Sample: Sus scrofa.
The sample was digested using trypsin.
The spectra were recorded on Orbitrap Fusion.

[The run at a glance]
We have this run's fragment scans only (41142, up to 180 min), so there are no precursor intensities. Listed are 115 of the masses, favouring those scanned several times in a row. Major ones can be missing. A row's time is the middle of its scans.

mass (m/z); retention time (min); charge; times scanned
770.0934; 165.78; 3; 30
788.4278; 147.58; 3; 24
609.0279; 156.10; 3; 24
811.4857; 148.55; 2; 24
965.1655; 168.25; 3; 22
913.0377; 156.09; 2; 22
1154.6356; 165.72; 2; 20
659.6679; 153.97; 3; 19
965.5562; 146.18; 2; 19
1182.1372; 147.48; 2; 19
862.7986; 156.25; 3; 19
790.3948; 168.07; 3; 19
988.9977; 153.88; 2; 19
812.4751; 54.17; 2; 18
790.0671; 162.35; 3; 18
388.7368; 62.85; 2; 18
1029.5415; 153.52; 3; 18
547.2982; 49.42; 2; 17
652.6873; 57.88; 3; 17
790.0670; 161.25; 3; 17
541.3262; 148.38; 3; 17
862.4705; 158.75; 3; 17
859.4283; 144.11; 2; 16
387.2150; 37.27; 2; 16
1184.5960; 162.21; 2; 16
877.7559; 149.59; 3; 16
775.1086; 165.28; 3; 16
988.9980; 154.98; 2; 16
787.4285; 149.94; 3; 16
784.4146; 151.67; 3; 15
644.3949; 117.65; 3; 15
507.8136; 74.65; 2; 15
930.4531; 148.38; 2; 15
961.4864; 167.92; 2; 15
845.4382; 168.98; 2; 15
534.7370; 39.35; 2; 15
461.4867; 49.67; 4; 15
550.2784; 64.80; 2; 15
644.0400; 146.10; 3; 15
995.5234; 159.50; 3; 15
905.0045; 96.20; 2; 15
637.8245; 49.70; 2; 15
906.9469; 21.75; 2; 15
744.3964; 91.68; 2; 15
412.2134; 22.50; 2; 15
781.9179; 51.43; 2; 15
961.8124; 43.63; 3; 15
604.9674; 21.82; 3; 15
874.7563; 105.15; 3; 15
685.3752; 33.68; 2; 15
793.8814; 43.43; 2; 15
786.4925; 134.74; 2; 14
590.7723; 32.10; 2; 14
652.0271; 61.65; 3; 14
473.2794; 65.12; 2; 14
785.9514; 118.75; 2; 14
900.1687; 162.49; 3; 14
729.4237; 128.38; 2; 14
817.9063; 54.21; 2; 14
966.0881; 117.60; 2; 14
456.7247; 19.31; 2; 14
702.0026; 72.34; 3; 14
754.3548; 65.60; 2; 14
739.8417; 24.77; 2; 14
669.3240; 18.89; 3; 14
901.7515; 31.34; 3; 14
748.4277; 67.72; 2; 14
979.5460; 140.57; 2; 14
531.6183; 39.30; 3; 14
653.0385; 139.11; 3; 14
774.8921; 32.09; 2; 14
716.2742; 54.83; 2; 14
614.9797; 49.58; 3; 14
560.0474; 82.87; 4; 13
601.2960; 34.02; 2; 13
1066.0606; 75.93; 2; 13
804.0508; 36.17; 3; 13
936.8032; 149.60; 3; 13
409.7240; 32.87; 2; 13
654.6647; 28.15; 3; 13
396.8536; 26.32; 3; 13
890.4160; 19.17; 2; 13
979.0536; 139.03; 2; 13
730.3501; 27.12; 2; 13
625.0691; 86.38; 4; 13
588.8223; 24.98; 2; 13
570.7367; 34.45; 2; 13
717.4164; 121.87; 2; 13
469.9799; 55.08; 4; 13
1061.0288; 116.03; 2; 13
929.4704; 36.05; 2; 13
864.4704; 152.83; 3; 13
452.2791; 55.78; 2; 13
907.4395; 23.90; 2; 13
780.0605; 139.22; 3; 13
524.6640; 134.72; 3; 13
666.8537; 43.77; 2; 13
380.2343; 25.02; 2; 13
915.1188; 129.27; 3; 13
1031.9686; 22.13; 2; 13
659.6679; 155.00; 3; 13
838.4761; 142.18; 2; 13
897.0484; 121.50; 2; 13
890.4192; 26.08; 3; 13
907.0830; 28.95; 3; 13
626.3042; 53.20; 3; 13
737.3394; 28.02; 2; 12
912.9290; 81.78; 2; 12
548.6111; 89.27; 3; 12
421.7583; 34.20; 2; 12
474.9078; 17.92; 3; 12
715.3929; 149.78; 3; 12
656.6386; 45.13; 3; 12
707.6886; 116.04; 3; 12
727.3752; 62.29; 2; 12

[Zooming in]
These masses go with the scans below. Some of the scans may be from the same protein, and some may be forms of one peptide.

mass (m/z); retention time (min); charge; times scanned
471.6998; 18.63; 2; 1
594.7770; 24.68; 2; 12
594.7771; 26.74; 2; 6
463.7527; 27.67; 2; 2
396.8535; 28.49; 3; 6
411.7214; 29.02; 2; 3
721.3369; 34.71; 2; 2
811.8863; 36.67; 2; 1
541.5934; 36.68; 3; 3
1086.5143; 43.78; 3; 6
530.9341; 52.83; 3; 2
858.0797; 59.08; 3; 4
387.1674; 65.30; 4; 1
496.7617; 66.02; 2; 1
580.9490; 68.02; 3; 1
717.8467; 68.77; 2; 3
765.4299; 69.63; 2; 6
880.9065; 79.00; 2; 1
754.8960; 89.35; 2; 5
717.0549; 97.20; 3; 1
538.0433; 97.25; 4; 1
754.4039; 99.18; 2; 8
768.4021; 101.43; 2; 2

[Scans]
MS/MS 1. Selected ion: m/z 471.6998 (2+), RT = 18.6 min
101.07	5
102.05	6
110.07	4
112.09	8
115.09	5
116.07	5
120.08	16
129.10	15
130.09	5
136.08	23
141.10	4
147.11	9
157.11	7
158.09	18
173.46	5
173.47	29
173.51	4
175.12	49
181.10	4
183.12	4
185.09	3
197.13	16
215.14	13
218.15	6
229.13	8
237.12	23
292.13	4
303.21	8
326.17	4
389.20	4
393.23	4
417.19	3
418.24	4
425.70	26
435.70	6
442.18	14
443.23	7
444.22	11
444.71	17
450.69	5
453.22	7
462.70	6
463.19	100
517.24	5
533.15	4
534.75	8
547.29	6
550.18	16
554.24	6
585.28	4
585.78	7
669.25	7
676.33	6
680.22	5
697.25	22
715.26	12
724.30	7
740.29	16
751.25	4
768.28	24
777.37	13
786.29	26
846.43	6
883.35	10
Fragment matches: y1 = 175.12, y3 = 393.23, y4 = 554.24, y5 = 715.26, y6 = 786.29, b4 = 550.18, b5 = 697.25, b6 = 768.28, y1-H2O = 157.11, y1-NH3 = 158.09, y2-NH3 = 229.13, b4-NH3 = 533.15, b5-NH3 = 680.22, b6-NH3 = 751.25, a5 = 669.25, a6 = 740.29, parent-H2O²⁺ = 462.70, parent-NH3²⁺ = 463.19, immonium R-NH3 = 112.09, immonium F = 120.08
Proposed sequence: RAC(+58.01)C(+58.01)FAR
Conf.: 99%
Apparently also in the isolation window: ELTYQTEEDRK (3+, m/z 471.23): y1 = 147.11, y2 = 303.21, y3 = 418.24, y4 = 547.29, y5 = 676.33, y6 = 777.37

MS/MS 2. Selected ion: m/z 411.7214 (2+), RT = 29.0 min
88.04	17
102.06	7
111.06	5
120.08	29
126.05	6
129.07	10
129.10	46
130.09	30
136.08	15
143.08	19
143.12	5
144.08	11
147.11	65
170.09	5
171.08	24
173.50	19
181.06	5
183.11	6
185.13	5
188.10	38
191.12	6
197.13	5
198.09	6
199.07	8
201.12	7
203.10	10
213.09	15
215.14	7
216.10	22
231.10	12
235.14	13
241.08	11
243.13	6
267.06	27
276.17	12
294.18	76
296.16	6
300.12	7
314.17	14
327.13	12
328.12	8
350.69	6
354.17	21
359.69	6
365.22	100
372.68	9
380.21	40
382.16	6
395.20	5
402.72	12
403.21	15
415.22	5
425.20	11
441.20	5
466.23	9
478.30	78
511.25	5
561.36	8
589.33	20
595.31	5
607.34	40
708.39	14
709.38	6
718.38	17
Fragment matches: y1 = 147.11, y2 = 294.18, y3 = 365.22, y4 = 478.30, y5 = 607.34, y6 = 708.39, b2 = 216.10, y1-H2O = 129.10, y1-NH3 = 130.09, y2-H2O = 276.17, y5-H2O = 589.33, b2-H2O = 198.09, b2-NH3 = 199.07, b3-H2O = 327.13, b3-NH3 = 328.12, b4-NH3 = 441.20, b5-H2O = 511.25, a2 = 188.10, parent-H2O²⁺ = 402.72, parent-NH3²⁺ = 403.21, IA internal = 185.13, TE-CO internal = 203.10, TE-H2O internal = 213.09, EI-CO internal = 215.14, TE internal = 231.10, EI internal = 243.13, EIA-H2O internal = 296.16, EIA internal = 314.17, TEIA internal = 415.22, immonium E = 102.06, immonium F = 120.08
Proposed sequence: NTEIAFK
Conf.: 99%

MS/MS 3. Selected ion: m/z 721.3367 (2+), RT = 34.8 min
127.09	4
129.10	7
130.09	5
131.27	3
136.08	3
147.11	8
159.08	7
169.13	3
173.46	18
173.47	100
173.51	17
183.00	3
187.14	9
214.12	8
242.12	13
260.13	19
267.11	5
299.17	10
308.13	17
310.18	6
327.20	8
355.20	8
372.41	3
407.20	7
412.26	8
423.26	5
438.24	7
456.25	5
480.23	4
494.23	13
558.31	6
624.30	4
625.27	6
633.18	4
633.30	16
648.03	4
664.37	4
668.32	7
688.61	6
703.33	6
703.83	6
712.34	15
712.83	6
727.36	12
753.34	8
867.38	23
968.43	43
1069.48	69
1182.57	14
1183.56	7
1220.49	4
Fragment matches: y1 = 147.11, y2 = 308.13, y3 = 407.20, y4 = 494.23, y5 = 625.27, y6 = 753.34, y7 = 867.38, y8 = 968.43, y9 = 1069.48, y10 = 1182.57, b2 = 159.08, b3 = 260.13, y1-H2O = 129.10, y1-NH3 = 130.09, y11-H2O²⁺ = 633.30, b3-H2O = 242.12, b4-H2O = 355.20, b5-H2O = 456.25, parent-H2O²⁺ = 712.34, parent-NH3²⁺ = 712.83
Proposed sequence: TGTLTTNQMSVC(+58.01)K
Conf.: 99%

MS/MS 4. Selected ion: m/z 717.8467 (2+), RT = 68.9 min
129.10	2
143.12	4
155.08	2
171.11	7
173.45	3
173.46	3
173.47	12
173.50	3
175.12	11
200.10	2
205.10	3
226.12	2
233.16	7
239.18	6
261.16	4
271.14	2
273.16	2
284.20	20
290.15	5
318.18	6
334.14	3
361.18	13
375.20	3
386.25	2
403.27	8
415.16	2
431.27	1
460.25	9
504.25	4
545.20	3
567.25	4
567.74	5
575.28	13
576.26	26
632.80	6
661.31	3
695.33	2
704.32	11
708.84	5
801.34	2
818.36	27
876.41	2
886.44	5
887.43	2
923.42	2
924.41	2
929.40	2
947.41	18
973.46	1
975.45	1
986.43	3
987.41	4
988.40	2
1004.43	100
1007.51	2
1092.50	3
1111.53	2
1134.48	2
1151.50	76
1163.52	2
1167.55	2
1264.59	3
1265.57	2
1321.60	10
Fragment matches: y1 = 175.12, y2 = 290.15, y3 = 361.18, y4 = 460.25, y5 = 575.28, y6 = 704.32, y7 = 818.36, y8 = 947.41, y9 = 1004.43, y10 = 1151.50, y10²⁺ = 576.26, y11 = 1264.59, y11²⁺ = 632.80, y12 = 1321.60, y12²⁺ = 661.31, b2 = 171.11, b3 = 284.20, b4 = 431.27, b9 = 975.45, y7-NH3 = 801.34, y8-H2O = 929.40, y9-H2O = 986.43, y9-NH3 = 987.41, y10-NH3 = 1134.48, y10-H2O²⁺ = 567.25, y10-NH3²⁺ = 567.74, a2 = 143.12, a4 = 403.27, parent-H2O²⁺ = 708.84, FG internal = 205.10, IF-CO internal = 233.16, IF internal = 261.16, GIF internal = 318.18, FGE internal = 334.14, GIFG internal = 375.20
Proposed sequence: IGIFGENEDVADR
Conf.: 99%

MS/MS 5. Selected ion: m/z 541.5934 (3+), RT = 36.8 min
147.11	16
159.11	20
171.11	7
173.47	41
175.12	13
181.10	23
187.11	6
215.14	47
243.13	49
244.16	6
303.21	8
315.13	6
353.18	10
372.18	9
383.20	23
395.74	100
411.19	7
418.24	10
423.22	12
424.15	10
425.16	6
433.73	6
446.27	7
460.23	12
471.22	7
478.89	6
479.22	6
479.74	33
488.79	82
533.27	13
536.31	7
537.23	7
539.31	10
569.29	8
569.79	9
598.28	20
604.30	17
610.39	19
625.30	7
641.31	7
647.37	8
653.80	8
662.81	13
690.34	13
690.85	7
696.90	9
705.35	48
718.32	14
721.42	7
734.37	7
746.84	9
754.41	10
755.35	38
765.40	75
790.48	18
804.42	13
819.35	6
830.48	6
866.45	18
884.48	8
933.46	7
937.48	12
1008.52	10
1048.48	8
Fragment matches: y1 = 147.11, y2 = 303.21, y3 = 418.24, y4 = 533.27, y5 = 604.30, y6 = 705.35, y6²⁺ = 353.18, y7 = 804.42, y8 = 933.46, y9 = 1048.48, y10²⁺ = 598.28, y11²⁺ = 662.81, y13²⁺ = 755.35, b2 = 171.11, b7 = 819.35, y11-H2O²⁺ = 653.80, y12-NH3²⁺ = 718.32, y13-NH3²⁺ = 746.84, b4-NH3 = 411.19, GQE internal = 315.13
Proposed sequence: LGQEFDEVTADDRK
Conf.: 99%

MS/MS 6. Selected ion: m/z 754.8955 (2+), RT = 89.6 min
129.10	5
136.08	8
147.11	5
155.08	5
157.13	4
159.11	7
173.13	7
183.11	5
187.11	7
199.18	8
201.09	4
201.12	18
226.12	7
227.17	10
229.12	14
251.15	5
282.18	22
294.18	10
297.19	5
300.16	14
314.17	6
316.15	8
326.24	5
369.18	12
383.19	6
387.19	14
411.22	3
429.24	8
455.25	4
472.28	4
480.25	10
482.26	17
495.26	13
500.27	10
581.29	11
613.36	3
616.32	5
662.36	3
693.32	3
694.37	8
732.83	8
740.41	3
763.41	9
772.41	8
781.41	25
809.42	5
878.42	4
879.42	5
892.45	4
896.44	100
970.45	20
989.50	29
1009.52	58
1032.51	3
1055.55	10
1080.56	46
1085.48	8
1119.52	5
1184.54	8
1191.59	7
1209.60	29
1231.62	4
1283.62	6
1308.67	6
Fragment matches: y1 = 147.11, y2 = 294.18, y4 = 480.25, y5 = 581.29, y6 = 694.37, y7 = 781.41, y8 = 896.44, y9 = 1009.52, y10 = 1080.56, y11 = 1209.60, y12 = 1308.67, b2 = 201.12, b4 = 429.24, b5 = 500.27, b6 = 613.36, y1-H2O = 129.10, y8-H2O = 878.42, y11-H2O = 1191.59, b2-H2O = 183.11, b3-H2O = 282.18, b4-H2O = 411.22, b5-H2O = 482.26, a2 = 173.13, SV-CO internal = 159.11, SV internal = 187.11, EA internal = 201.09, VE internal = 229.12, VEA internal = 300.16, EAL internal = 314.17, SVE internal = 316.15, SVEA internal = 387.19
Proposed sequence: LSVEALN(+0.98)SLTGEFK
Conf.: 99%

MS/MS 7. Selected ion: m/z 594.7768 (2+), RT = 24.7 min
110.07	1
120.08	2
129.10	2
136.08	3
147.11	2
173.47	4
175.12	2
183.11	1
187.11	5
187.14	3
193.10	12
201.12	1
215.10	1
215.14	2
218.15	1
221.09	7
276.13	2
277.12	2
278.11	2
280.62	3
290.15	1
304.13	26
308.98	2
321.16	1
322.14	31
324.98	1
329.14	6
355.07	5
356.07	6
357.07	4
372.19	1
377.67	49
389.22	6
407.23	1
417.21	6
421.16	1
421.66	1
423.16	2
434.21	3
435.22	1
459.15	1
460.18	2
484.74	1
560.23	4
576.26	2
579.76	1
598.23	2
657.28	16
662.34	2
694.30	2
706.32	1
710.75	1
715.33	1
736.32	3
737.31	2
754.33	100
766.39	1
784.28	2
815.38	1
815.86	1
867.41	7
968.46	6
Fragment matches: y1 = 175.12, y3 = 423.16, y4 = 560.23, y5 = 657.28, y5²⁺ = 329.14, y6 = 754.33, y6²⁺ = 377.67, y7 = 867.41, y7²⁺ = 434.21, y8 = 968.46, y8²⁺ = 484.74, b2 = 221.09, b3 = 322.14, b4 = 435.22, b7 = 766.39, y6-H2O = 736.32, y6-NH3 = 737.31, b3-H2O = 304.13, b4-H2O = 417.21, a2 = 193.10, a4 = 407.23, TL-CO internal = 187.14, TL internal = 215.14, immonium H = 110.07, immonium Y = 136.08
Proposed sequence: GYTLPPHC(+58.01)SR
Conf.: 99%

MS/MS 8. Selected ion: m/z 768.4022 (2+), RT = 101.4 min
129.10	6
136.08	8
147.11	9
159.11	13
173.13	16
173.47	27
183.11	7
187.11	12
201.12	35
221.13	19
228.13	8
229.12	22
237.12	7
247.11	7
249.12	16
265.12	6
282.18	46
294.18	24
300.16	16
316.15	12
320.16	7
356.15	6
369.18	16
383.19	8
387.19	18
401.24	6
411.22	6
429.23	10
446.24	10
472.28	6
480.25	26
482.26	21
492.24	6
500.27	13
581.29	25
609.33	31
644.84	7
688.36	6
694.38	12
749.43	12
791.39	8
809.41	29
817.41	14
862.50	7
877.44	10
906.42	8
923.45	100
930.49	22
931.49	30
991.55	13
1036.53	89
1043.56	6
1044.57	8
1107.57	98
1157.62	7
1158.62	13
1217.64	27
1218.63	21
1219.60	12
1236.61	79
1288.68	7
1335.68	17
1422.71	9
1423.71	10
Against scan 6, the neutral mass is about 27.01 Da heavier. Recurring here: scan 6's b2, b4, b5, y1, y2, y4, y5 and y6. Shifted by that mass: that scan's y8 to 923.45, y9 to 1036.53, y10 to 1107.57, y11 to 1236.61, y12 to 1335.68.
Fragment matches: y1 = 147.11, y2 = 294.18, y4 = 480.25, y5 = 581.29, y6 = 694.38, y7 = 809.41, y8 = 923.45, y9 = 1036.53, y10 = 1107.57, y11 = 1236.61, y12 = 1335.68, y13 = 1422.71, b2 = 201.12, b4 = 429.23, b5 = 500.27, y1-H2O = 129.10, y7-H2O = 791.39, y8-NH3 = 906.42, b2-H2O = 183.11, b3-H2O = 282.18, b4-H2O = 411.22, b5-H2O = 482.26, a2 = 173.13, a4 = 401.24, a5 = 472.28, SV-CO internal = 159.11, SV internal = 187.11, LN internal = 228.13, VE internal = 229.12, VEA internal = 300.16, SVE internal = 316.15, SVEA internal = 387.19, y13 13C = 1423.71
Proposed sequence: LSVEALNS(+27.99)LTGEFK
Conf.: 90%

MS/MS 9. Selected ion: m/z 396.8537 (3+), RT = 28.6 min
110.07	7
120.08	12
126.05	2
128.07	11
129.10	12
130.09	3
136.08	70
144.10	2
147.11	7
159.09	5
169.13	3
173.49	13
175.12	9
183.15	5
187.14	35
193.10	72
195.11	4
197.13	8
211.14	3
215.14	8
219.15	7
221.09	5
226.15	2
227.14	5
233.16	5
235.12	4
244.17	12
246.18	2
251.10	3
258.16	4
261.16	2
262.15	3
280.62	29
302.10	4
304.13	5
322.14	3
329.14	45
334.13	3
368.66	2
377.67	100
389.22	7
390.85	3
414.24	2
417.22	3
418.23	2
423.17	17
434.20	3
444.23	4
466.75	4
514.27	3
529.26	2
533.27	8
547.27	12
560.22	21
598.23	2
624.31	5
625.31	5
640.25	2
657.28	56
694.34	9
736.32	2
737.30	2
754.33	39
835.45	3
The same neutral mass as scan 7, at another charge, but 4 min later. Shared peaks include that scan's b3, y1, y3, y4, y5, y5²⁺, y6 and y6²⁺.
Fragment matches: y1 = 175.12, y2 = 262.15, y3 = 423.17, y4 = 560.22, y4²⁺ = 280.62, y5 = 657.28, y5²⁺ = 329.14, y6 = 754.33, y6²⁺ = 377.67, b2 = 221.09, b3 = 322.14, y5-NH3 = 640.25, y6-H2O = 736.32, y6-NH3 = 737.30, y6-H2O²⁺ = 368.66, b3-H2O = 304.13, b4-H2O = 417.22, b5-H2O = 514.27, a2 = 193.10, parent-H2O³⁺ = 390.85, LP-CO internal = 183.15, TL-CO internal = 187.14, PP internal = 195.11, TL-H2O internal = 197.13, LP internal = 211.14, TL internal = 215.14, PH internal = 235.12, immonium H = 110.07, immonium Y = 136.08
Proposed sequence: GYTLPPHC(+58.01)SR
Conf.: 99%

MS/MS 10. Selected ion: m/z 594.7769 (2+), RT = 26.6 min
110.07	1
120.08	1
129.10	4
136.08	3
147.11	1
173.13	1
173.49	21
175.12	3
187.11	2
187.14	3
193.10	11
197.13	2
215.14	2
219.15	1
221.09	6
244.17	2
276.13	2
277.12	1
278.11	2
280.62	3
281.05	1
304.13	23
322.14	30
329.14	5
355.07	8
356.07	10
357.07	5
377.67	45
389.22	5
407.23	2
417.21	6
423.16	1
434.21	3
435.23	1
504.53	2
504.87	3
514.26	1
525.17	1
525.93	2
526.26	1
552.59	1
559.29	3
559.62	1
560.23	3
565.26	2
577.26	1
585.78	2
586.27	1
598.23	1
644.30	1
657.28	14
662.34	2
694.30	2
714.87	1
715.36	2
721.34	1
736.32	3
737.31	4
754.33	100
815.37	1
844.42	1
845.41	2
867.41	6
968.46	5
The same neutral mass as scan 9, at another charge, but 2 min earlier. Shared peaks include scan 9's b3, y1, y3, y4, y5, y5²⁺, y6 and y6²⁺.
Fragment matches: y1 = 175.12, y3 = 423.16, y4 = 560.23, y5 = 657.28, y5²⁺ = 329.14, y6 = 754.33, y6²⁺ = 377.67, y7 = 867.41, y7²⁺ = 434.21, y8 = 968.46, b2 = 221.09, b3 = 322.14, b4 = 435.23, y6-H2O = 736.32, y6-NH3 = 737.31, b3-H2O = 304.13, b4-H2O = 417.21, b5-H2O = 514.26, a2 = 193.10, a4 = 407.23, parent-H2O²⁺ = 585.78, parent-NH3²⁺ = 586.27, TL-CO internal = 187.14, TL-H2O internal = 197.13, TL internal = 215.14, immonium H = 110.07, immonium Y = 136.08
Proposed sequence: GYTLPPHC(+58.01)SR
Conf.: 99%

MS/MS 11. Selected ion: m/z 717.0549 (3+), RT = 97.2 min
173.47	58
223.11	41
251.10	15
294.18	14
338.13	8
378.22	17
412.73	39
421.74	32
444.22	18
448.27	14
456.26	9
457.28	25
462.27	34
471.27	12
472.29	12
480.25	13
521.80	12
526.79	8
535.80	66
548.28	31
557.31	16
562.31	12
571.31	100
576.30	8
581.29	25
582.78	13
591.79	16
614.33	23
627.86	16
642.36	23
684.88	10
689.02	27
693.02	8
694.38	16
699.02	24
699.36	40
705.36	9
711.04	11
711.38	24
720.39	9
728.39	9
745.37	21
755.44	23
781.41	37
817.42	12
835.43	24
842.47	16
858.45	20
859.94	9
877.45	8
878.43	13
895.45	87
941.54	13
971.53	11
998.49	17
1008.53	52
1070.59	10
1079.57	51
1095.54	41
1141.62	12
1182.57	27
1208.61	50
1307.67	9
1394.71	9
Compared with scan 8, the neutral mass is about 613.35 Da heavier. Recurring here: scan 8's y2, y4, y5 and y6.
Fragment matches: y2 = 294.18, y4 = 480.25, y5 = 581.29, y6 = 694.38, y7 = 781.41, y8 = 895.45, y9 = 1008.53, y10 = 1079.57, y11 = 1208.61, y12 = 1307.67, y13 = 1394.71, b4 = 456.26, b5 = 642.36, b6 = 755.44, b6²⁺ = 378.22, b7 = 842.47, b7²⁺ = 421.74, b8 = 941.54, b8²⁺ = 471.27, b9 = 1070.59, b9²⁺ = 535.80, b10 = 1141.62, b10²⁺ = 571.31, b11²⁺ = 627.86, b12²⁺ = 684.88, b13²⁺ = 728.39, y8-H2O = 877.45, y8-NH3 = 878.43, b7-H2O²⁺ = 412.73, b8-H2O²⁺ = 462.27, b9-H2O²⁺ = 526.79, b10-H2O²⁺ = 562.31, parent-H2O³⁺ = 711.04, parent-NH3³⁺ = 711.38
Proposed sequence: RAVEK(+58.01)LSVEALNSLTGEFK
Conf.: 75%

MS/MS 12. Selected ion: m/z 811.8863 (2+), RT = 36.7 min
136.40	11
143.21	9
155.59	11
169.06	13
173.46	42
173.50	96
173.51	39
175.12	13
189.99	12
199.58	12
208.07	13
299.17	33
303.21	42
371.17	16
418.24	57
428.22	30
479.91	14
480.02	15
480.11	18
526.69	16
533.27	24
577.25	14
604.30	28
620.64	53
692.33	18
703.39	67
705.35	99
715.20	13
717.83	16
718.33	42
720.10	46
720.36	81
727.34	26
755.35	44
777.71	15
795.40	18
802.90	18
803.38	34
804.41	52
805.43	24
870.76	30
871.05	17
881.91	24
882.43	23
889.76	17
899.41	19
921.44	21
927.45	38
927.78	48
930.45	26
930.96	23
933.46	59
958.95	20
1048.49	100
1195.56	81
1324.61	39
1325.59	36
Same neutral mass as scan 5, in a different charge state and at about the same time. Shared peaks include scan 5's y3, y4, y5, y6, y7, y8, y9 and y13²⁺.
Fragment matches: y2 = 303.21, y3 = 418.24, y4 = 533.27, y5 = 604.30, y6 = 705.35, y7 = 804.41, y8 = 933.46, y9 = 1048.49, y10 = 1195.56, y11 = 1324.61, y13²⁺ = 755.35, b3 = 299.17, b4 = 428.22, y12-H2O²⁺ = 717.83, y12-NH3²⁺ = 718.33, parent-NH3²⁺ = 803.38
Proposed sequence: LGQEFDEVTADDRK
Conf.: 99%

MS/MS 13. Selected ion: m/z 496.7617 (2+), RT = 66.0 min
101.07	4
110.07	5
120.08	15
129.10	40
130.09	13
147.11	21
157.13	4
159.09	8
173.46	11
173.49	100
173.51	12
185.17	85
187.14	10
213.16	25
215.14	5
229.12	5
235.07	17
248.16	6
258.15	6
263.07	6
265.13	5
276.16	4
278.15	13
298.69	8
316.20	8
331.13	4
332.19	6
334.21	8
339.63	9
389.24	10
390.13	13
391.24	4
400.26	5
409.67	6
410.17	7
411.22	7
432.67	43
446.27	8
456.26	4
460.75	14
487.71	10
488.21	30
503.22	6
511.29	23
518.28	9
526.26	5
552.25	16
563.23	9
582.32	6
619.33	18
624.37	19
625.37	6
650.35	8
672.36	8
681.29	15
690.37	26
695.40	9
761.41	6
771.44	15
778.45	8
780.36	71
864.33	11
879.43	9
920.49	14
Fragment matches: y1 = 147.11, y2 = 278.15, y3 = 391.24, y4 = 552.25, y5 = 681.29, y6 = 780.36, y7 = 879.43, b2 = 213.16, y1-H2O = 129.10, y1-NH3 = 130.09, a2 = 185.17, VEC(+58.01) internal = 390.13, VEC(+58.01)I internal = 503.22
Proposed sequence: LVVEC(+58.01)IMK
Conf.: 99%

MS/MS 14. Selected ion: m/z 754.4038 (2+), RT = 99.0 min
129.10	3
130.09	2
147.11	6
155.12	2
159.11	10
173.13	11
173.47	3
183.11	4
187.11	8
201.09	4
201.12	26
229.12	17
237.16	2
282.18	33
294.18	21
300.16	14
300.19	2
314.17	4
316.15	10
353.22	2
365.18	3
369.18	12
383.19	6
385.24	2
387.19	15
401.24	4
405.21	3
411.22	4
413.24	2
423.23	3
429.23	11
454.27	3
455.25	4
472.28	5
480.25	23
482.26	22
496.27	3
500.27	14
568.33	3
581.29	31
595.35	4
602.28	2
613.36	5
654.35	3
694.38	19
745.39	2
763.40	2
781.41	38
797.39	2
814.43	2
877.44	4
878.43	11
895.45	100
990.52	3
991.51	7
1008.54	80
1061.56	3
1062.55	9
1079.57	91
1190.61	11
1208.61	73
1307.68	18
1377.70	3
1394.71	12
Compared with scan 6, the neutral mass is about 0.98 Da lighter. Shared peaks include that scan's b5, b6, y1, y2, y4, y5, y6 and y7. Shifted by that mass: scan 6's y8 to 895.45, y9 to 1008.54, y10 to 1079.57, y11 to 1208.61, y12 to 1307.68.
Fragment matches: y1 = 147.11, y2 = 294.18, y3 = 423.23, y4 = 480.25, y5 = 581.29, y6 = 694.38, y7 = 781.41, y8 = 895.45, y9 = 1008.54, y10 = 1079.57, y11 = 1208.61, y12 = 1307.68, y12²⁺ = 654.35, y13 = 1394.71, b2 = 201.12, b3 = 300.19, b4 = 429.23, b5 = 500.27, b6 = 613.36, b8 = 814.43, y1-H2O = 129.10, y1-NH3 = 130.09, y3-H2O = 405.21, y7-H2O = 763.40, y8-H2O = 877.44, y8-NH3 = 878.43, y9-H2O = 990.52, y9-NH3 = 991.51, y10-H2O = 1061.56, y10-NH3 = 1062.55, y11-H2O = 1190.61, y13-NH3 = 1377.70, b2-H2O = 183.11, b3-H2O = 282.18, b4-H2O = 411.22, b5-H2O = 482.26, b6-H2O = 595.35, a2 = 173.13, a4 = 401.24, a5 = 472.28, parent-H2O²⁺ = 745.39, SV-CO internal = 159.11, SV internal = 187.11, EA internal = 201.09, VE internal = 229.12, VEA internal = 300.16, EAL internal = 314.17, SVE internal = 316.15, SVEA internal = 387.19, VEAL internal = 413.24
Proposed sequence: LSVEALNSLTGEFK
Conf.: 99%

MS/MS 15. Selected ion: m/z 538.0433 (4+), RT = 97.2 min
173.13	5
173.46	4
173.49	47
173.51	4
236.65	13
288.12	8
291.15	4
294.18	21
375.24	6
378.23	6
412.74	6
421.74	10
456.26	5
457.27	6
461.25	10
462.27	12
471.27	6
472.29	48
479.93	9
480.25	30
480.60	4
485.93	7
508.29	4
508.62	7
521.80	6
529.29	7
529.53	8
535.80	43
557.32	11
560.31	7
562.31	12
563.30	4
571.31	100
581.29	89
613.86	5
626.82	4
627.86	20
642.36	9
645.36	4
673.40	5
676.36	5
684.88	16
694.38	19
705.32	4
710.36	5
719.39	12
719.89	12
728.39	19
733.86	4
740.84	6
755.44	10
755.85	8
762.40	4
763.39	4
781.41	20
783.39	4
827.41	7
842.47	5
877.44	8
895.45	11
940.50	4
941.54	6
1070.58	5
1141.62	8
Relative to scan 14, the neutral mass is about 641.35 Da heavier. Shared peaks include that scan's y2, y4, y5, y6, y7 and y8. Shifted by that mass: scan 14's b2 to 842.47 (b7 here), b3 to 941.54 (b8 here), b4 to 1070.58 (b9 here), b5 to 1141.62 (b10 here).
Fragment matches: y2 = 294.18, y4 = 480.25, y5 = 581.29, y5²⁺ = 291.15, y6 = 694.38, y7 = 781.41, y8 = 895.45, b4 = 456.26, b5 = 642.36, b6 = 755.44, b6²⁺ = 378.23, b7 = 842.47, b7²⁺ = 421.74, b8 = 941.54, b8²⁺ = 471.27, b9 = 1070.58, b9²⁺ = 535.80, b10 = 1141.62, b10²⁺ = 571.31, b11²⁺ = 627.86, b12²⁺ = 684.88, b13²⁺ = 728.39, b13³⁺ = 485.93, b15³⁺ = 557.32, y6-H2O = 676.36, y7-H2O = 763.39, y8-H2O = 877.44, b7-H2O²⁺ = 412.74, b8-H2O²⁺ = 462.27, b10-H2O²⁺ = 562.31, b13-H2O²⁺ = 719.39, b13-NH3²⁺ = 719.89, TGE internal = 288.12
Proposed sequence: RAVEK(+58.01)LSVEALNSLTGEFK
Conf.: 75%

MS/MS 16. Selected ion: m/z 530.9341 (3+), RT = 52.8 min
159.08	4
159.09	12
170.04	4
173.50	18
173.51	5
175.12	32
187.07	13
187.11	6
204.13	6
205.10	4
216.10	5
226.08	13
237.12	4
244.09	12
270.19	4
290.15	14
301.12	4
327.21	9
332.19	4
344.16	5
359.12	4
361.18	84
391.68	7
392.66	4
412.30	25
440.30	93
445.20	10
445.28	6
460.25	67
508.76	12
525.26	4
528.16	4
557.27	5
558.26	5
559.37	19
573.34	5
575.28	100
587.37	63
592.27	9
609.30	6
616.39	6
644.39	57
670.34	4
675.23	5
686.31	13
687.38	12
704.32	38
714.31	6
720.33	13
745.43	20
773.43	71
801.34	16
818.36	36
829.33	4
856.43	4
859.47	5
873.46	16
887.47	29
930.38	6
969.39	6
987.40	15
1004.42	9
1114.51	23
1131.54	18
Compared with scan 4, this peptide measures about 156.10 Da heavier. Recurring here: that scan's y1, y2, y3, y4, y5, y6, y7 and y9. Shifted by that mass: that scan's b2 to 327.21 (b3 here), b3 to 440.30 (b4 here), b4 to 587.37 (b5 here), b9 to 1131.54 (b10 here).
Fragment matches: y1 = 175.12, y2 = 290.15, y3 = 361.18, y4 = 460.25, y5 = 575.28, y6 = 704.32, y7 = 818.36, y9 = 1004.42, b2 = 270.19, b3 = 327.21, b4 = 440.30, b5 = 587.37, b6 = 644.39, b7 = 773.43, b8 = 887.47, b9²⁺ = 508.76, b10 = 1131.54, y3-NH3 = 344.16, y5-H2O = 557.27, y6-H2O = 686.31, y7-NH3 = 801.34, y8-NH3 = 930.38, y9-NH3 = 987.40, b10-NH3 = 1114.51, a4 = 412.30, a5 = 559.37, a6 = 616.39, a7 = 745.43, a8 = 859.47, parent-NH3³⁺ = 525.26, GE-CO internal = 159.08, GE internal = 187.07, FG internal = 205.10, EN-CO internal = 216.10, EN-H2O internal = 226.08, EN internal = 244.09, GEN internal = 301.12, NED internal = 359.12
Proposed sequence: RIGIFGENEDVADR
Conf.: 99%

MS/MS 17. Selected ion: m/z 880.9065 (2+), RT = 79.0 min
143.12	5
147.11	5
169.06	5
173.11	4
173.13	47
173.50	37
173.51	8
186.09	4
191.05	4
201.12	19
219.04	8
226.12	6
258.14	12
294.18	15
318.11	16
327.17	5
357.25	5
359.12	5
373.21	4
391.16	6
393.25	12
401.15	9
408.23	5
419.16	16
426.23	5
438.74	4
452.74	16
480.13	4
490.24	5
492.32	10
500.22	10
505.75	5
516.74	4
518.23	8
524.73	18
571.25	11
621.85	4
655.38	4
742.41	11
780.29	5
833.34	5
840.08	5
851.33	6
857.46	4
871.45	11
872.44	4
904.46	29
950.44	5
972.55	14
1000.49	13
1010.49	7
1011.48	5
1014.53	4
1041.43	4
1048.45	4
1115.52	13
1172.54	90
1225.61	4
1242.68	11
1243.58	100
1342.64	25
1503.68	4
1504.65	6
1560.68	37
Fragment matches: y1 = 147.11, y2 = 294.18, y3 = 393.25, y4 = 492.32, y5 = 655.38, y6 = 742.41, y7 = 871.45, y8 = 1000.49, y9 = 1115.52, y10 = 1172.54, y11 = 1243.58, y12 = 1342.64, y13 = 1503.68, y14 = 1560.68, b2 = 201.12, b3 = 258.14, b4 = 419.16, b5 = 518.23, b4-H2O = 401.15, b5-H2O = 500.22, b6-H2O = 571.25, a2 = 173.13, a4 = 391.16, GC(+58.01)-CO internal = 191.05, GC(+58.01) internal = 219.04, VGC(+58.01) internal = 318.11
Proposed sequence: TVGC(+58.01)VAGDEESYVVFK
Conf.: 99%

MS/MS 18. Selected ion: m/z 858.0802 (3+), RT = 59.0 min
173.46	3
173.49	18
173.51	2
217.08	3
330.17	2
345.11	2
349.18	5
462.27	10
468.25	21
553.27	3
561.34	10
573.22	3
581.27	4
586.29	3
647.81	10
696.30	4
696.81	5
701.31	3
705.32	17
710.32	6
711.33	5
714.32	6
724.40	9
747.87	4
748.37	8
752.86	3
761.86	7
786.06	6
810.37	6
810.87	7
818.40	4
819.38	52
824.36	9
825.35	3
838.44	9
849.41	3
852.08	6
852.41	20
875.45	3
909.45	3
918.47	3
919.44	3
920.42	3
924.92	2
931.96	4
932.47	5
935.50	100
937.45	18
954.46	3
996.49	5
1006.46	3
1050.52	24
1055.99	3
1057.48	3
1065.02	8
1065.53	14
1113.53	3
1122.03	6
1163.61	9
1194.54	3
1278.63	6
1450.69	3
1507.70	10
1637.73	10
Fragment matches: y3 = 349.18, y4 = 462.27, y5 = 561.34, y6 = 724.40, y7 = 838.44, y8 = 935.50, y8²⁺ = 468.25, y9 = 1050.52, y10 = 1163.61, y11 = 1278.63, y13 = 1450.69, y14 = 1507.70, y15²⁺ = 818.40, y17²⁺ = 931.96, y18²⁺ = 996.49, y19²⁺ = 1065.02, y20²⁺ = 1122.03, y20³⁺ = 748.37, y21³⁺ = 786.06, b2 = 217.08, b3 = 330.17, b5 = 581.27, b6 = 710.32, b7 = 824.36, b8 = 937.45, b9 = 1065.53, b12²⁺ = 647.81, b13²⁺ = 705.32, b14²⁺ = 761.86, b15 = 1637.73, b15²⁺ = 819.38, b17²⁺ = 924.92, b18²⁺ = 1006.46, b19²⁺ = 1055.99, y8-NH3 = 918.47, y20-NH3²⁺ = 1113.53, b8-H2O = 919.44, b8-NH3 = 920.42, b10-NH3²⁺ = 553.27, b13-NH3²⁺ = 696.81, b14-H2O²⁺ = 752.86, b15-H2O²⁺ = 810.37, b15-NH3²⁺ = 810.87, a8 = 909.45, parent-H2O³⁺ = 852.08, parent-NH3³⁺ = 852.41, GGDD internal = 345.11, y17²⁺ 13C = 932.47
Proposed sequence: TDLNHENLKGGDDLDPNYVLSSR
Conf.: 99%

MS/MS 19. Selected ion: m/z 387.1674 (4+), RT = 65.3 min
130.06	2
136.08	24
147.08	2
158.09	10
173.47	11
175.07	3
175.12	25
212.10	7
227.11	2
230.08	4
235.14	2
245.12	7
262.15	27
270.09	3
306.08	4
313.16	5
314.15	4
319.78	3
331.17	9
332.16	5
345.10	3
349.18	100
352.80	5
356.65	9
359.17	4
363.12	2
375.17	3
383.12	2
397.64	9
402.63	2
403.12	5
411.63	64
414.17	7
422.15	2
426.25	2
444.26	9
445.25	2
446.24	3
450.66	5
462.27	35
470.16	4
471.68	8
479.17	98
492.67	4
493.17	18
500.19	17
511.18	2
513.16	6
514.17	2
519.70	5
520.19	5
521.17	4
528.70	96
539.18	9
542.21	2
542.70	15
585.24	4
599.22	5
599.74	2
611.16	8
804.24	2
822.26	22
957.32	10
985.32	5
Against scan 18, this peptide measures about 1026.58 Da lighter. The peaks in common include that scan's y3 and y4. Shifted by that mass: that scan's b15 to 611.16 (b6 here).
Fragment matches: y1 = 175.12, y2 = 262.15, y3 = 349.18, y4 = 462.27, b3 = 230.08, b6 = 611.16, b8 = 822.26, b9 = 985.32, y1-NH3 = 158.09, y2-NH3 = 245.12, y3-H2O = 331.17, y3-NH3 = 332.16, y4-H2O = 444.26, b8-H2O = 804.24, a9 = 957.32, PNY internal = 375.17, immonium Y = 136.08
Proposed sequence: GGDDLDPNYVLSSR with a calcium ion in place of two protons (+37.947 Da); the site is not settled
Conf.: 90%

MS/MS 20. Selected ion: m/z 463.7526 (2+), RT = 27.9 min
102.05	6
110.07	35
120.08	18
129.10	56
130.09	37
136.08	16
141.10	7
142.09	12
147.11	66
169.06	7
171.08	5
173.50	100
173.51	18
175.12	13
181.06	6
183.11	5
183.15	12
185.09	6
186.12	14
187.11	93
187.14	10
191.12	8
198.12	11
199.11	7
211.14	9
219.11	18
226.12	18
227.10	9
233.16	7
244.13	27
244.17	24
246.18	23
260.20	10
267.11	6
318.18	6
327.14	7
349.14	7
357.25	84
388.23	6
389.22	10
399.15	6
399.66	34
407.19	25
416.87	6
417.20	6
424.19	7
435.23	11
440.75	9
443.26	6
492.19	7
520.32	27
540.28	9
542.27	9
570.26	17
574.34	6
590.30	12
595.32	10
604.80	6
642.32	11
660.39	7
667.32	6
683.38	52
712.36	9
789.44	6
Fragment matches: y1 = 147.11, y2 = 260.20, y3 = 357.25, y4 = 520.32, y5 = 683.38, y6²⁺ = 435.23, b2 = 244.13, b3 = 407.19, b4 = 570.26, b5 = 667.32, y1-H2O = 129.10, y1-NH3 = 130.09, b2-H2O = 226.12, b2-NH3 = 227.10, a4 = 542.27, YYP internal = 424.19, immonium Y = 136.08
Proposed sequence: GK(+58.01)YYPLK
Conf.: 75%

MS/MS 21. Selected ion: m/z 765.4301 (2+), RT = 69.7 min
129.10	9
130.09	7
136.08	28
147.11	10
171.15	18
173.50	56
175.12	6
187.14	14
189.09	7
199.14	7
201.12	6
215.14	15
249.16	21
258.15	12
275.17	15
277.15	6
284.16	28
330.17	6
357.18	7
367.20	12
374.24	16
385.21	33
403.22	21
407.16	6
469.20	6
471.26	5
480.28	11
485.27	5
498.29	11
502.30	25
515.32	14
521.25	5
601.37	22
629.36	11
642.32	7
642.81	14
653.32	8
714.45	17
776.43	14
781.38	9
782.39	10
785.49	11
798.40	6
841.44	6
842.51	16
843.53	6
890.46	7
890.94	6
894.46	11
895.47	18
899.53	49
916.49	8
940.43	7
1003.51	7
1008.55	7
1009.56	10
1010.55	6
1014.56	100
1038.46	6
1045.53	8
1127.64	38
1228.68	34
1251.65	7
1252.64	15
Fragment matches: y1 = 147.11, y2 = 275.17, y3 = 374.24, y4 = 502.30, y5 = 601.37, y6 = 714.45, y7 = 785.49, y8 = 842.51, y9 = 899.53, y10 = 1014.56, y11 = 1127.64, y12 = 1228.68, b2 = 189.09, b4 = 403.22, y1-H2O = 129.10, y1-NH3 = 130.09, y2-NH3 = 258.15, y4-NH3 = 485.27, b3-H2O = 284.16, b4-H2O = 385.21, b5-H2O = 498.29, b9-H2O = 798.40, b11-H2O = 1010.55, TI-CO internal = 187.14, TI internal = 215.14, TLD internal = 330.17
Proposed sequence: STITLDGGALVQVQK
Conf.: 99%

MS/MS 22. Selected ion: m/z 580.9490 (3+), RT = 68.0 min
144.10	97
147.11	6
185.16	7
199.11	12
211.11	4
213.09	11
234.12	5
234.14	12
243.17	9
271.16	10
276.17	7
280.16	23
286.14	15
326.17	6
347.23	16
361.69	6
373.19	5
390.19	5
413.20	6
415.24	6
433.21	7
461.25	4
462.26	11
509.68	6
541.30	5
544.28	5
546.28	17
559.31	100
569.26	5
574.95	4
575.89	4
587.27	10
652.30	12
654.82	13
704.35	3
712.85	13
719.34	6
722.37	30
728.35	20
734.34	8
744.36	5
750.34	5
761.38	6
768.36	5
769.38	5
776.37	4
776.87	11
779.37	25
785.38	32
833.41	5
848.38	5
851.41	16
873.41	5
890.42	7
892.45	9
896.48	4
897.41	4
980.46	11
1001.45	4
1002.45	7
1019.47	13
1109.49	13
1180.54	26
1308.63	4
Fragment matches: no ion series assigned
Proposed sequence: none found

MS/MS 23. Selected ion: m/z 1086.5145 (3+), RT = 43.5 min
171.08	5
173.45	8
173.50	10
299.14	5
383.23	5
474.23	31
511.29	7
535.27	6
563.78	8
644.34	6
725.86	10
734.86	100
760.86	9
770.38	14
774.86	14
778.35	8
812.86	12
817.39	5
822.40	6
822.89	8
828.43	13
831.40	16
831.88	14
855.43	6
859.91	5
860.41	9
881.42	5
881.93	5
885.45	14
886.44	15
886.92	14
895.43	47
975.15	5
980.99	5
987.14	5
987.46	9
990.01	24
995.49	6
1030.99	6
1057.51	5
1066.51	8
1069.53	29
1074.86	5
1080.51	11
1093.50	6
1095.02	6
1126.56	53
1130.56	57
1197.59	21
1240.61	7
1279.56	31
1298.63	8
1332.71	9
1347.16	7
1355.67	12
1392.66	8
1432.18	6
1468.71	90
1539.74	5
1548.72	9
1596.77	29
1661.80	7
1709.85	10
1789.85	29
Fragment matches: no ion series assigned
Proposed sequence: none found

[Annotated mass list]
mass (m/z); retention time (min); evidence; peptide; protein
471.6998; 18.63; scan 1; RAC(+58.01)C(+58.01)FAR; ATP2A1
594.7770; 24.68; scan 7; GYTLPPHC(+58.01)SR; CKM
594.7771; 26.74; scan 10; GYTLPPHC(+58.01)SR; CKM
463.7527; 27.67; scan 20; GK(+58.01)YYPLK (uncertain); CKM, if the peptide is right
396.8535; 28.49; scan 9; GYTLPPHC(+58.01)SR; CKM
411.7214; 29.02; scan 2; NTEIAFK; FABP4
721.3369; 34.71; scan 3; TGTLTTNQMSVC(+58.01)K; ATP2A1
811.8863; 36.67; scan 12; LGQEFDEVTADDRK; FABP4
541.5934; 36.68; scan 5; LGQEFDEVTADDRK; FABP4
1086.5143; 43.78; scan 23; unknown; -
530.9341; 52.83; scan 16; RIGIFGENEDVADR; ATP2A1
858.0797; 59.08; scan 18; TDLNHENLKGGDDLDPNYVLSSR; CKM
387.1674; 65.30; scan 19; GGDDLDPNYVLSSR with a calcium ion in place of two protons (+37.947 Da); the site is not settled; CKM (or a close relative)
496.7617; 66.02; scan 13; LVVEC(+58.01)IMK; FABP4
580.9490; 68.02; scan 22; unknown; -
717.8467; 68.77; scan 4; IGIFGENEDVADR; ATP2A1
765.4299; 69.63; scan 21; STITLDGGALVQVQK; FABP4
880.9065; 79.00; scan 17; TVGC(+58.01)VAGDEESYVVFK; CKM
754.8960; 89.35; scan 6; LSVEALN(+0.98)SLTGEFK; CKM
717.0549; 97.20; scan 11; RAVEK(+58.01)LSVEALNSLTGEFK (uncertain); CKM, if the peptide is right
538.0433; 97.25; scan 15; RAVEK(+58.01)LSVEALNSLTGEFK (uncertain); CKM, if the peptide is right
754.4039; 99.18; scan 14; LSVEALNSLTGEFK; CKM
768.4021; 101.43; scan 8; LSVEALNS(+27.99)LTGEFK; CKM

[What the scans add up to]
- Scans 1, 3, 4 and 16: 4 peptides of Calcium-transporting ATPase (ATP2A1, A0A8D1AY45). These scans cover residues 353-365, 637-650 and 671-677 of its 1078 residues.
- Scans 2, 5, 12, 13 and 21: 4 peptides of Fatty acid-binding protein, adipocyte (FABP4, O97788). These scans cover residues 60-80, 83-97 and 114-121 of its 132 residues.
- Scans 6, 7, 8, 9, 10, 14, 17, 18 and 19: 5 peptides of Creatine kinase M-type (CKM, Q5XLD3). These scans cover residues 71-86, 108-130, 139-148 and 157-170 of its 381 residues. 1 of the peptides could also come from a close relative. Scans 11, 15 and 20 may belong here too.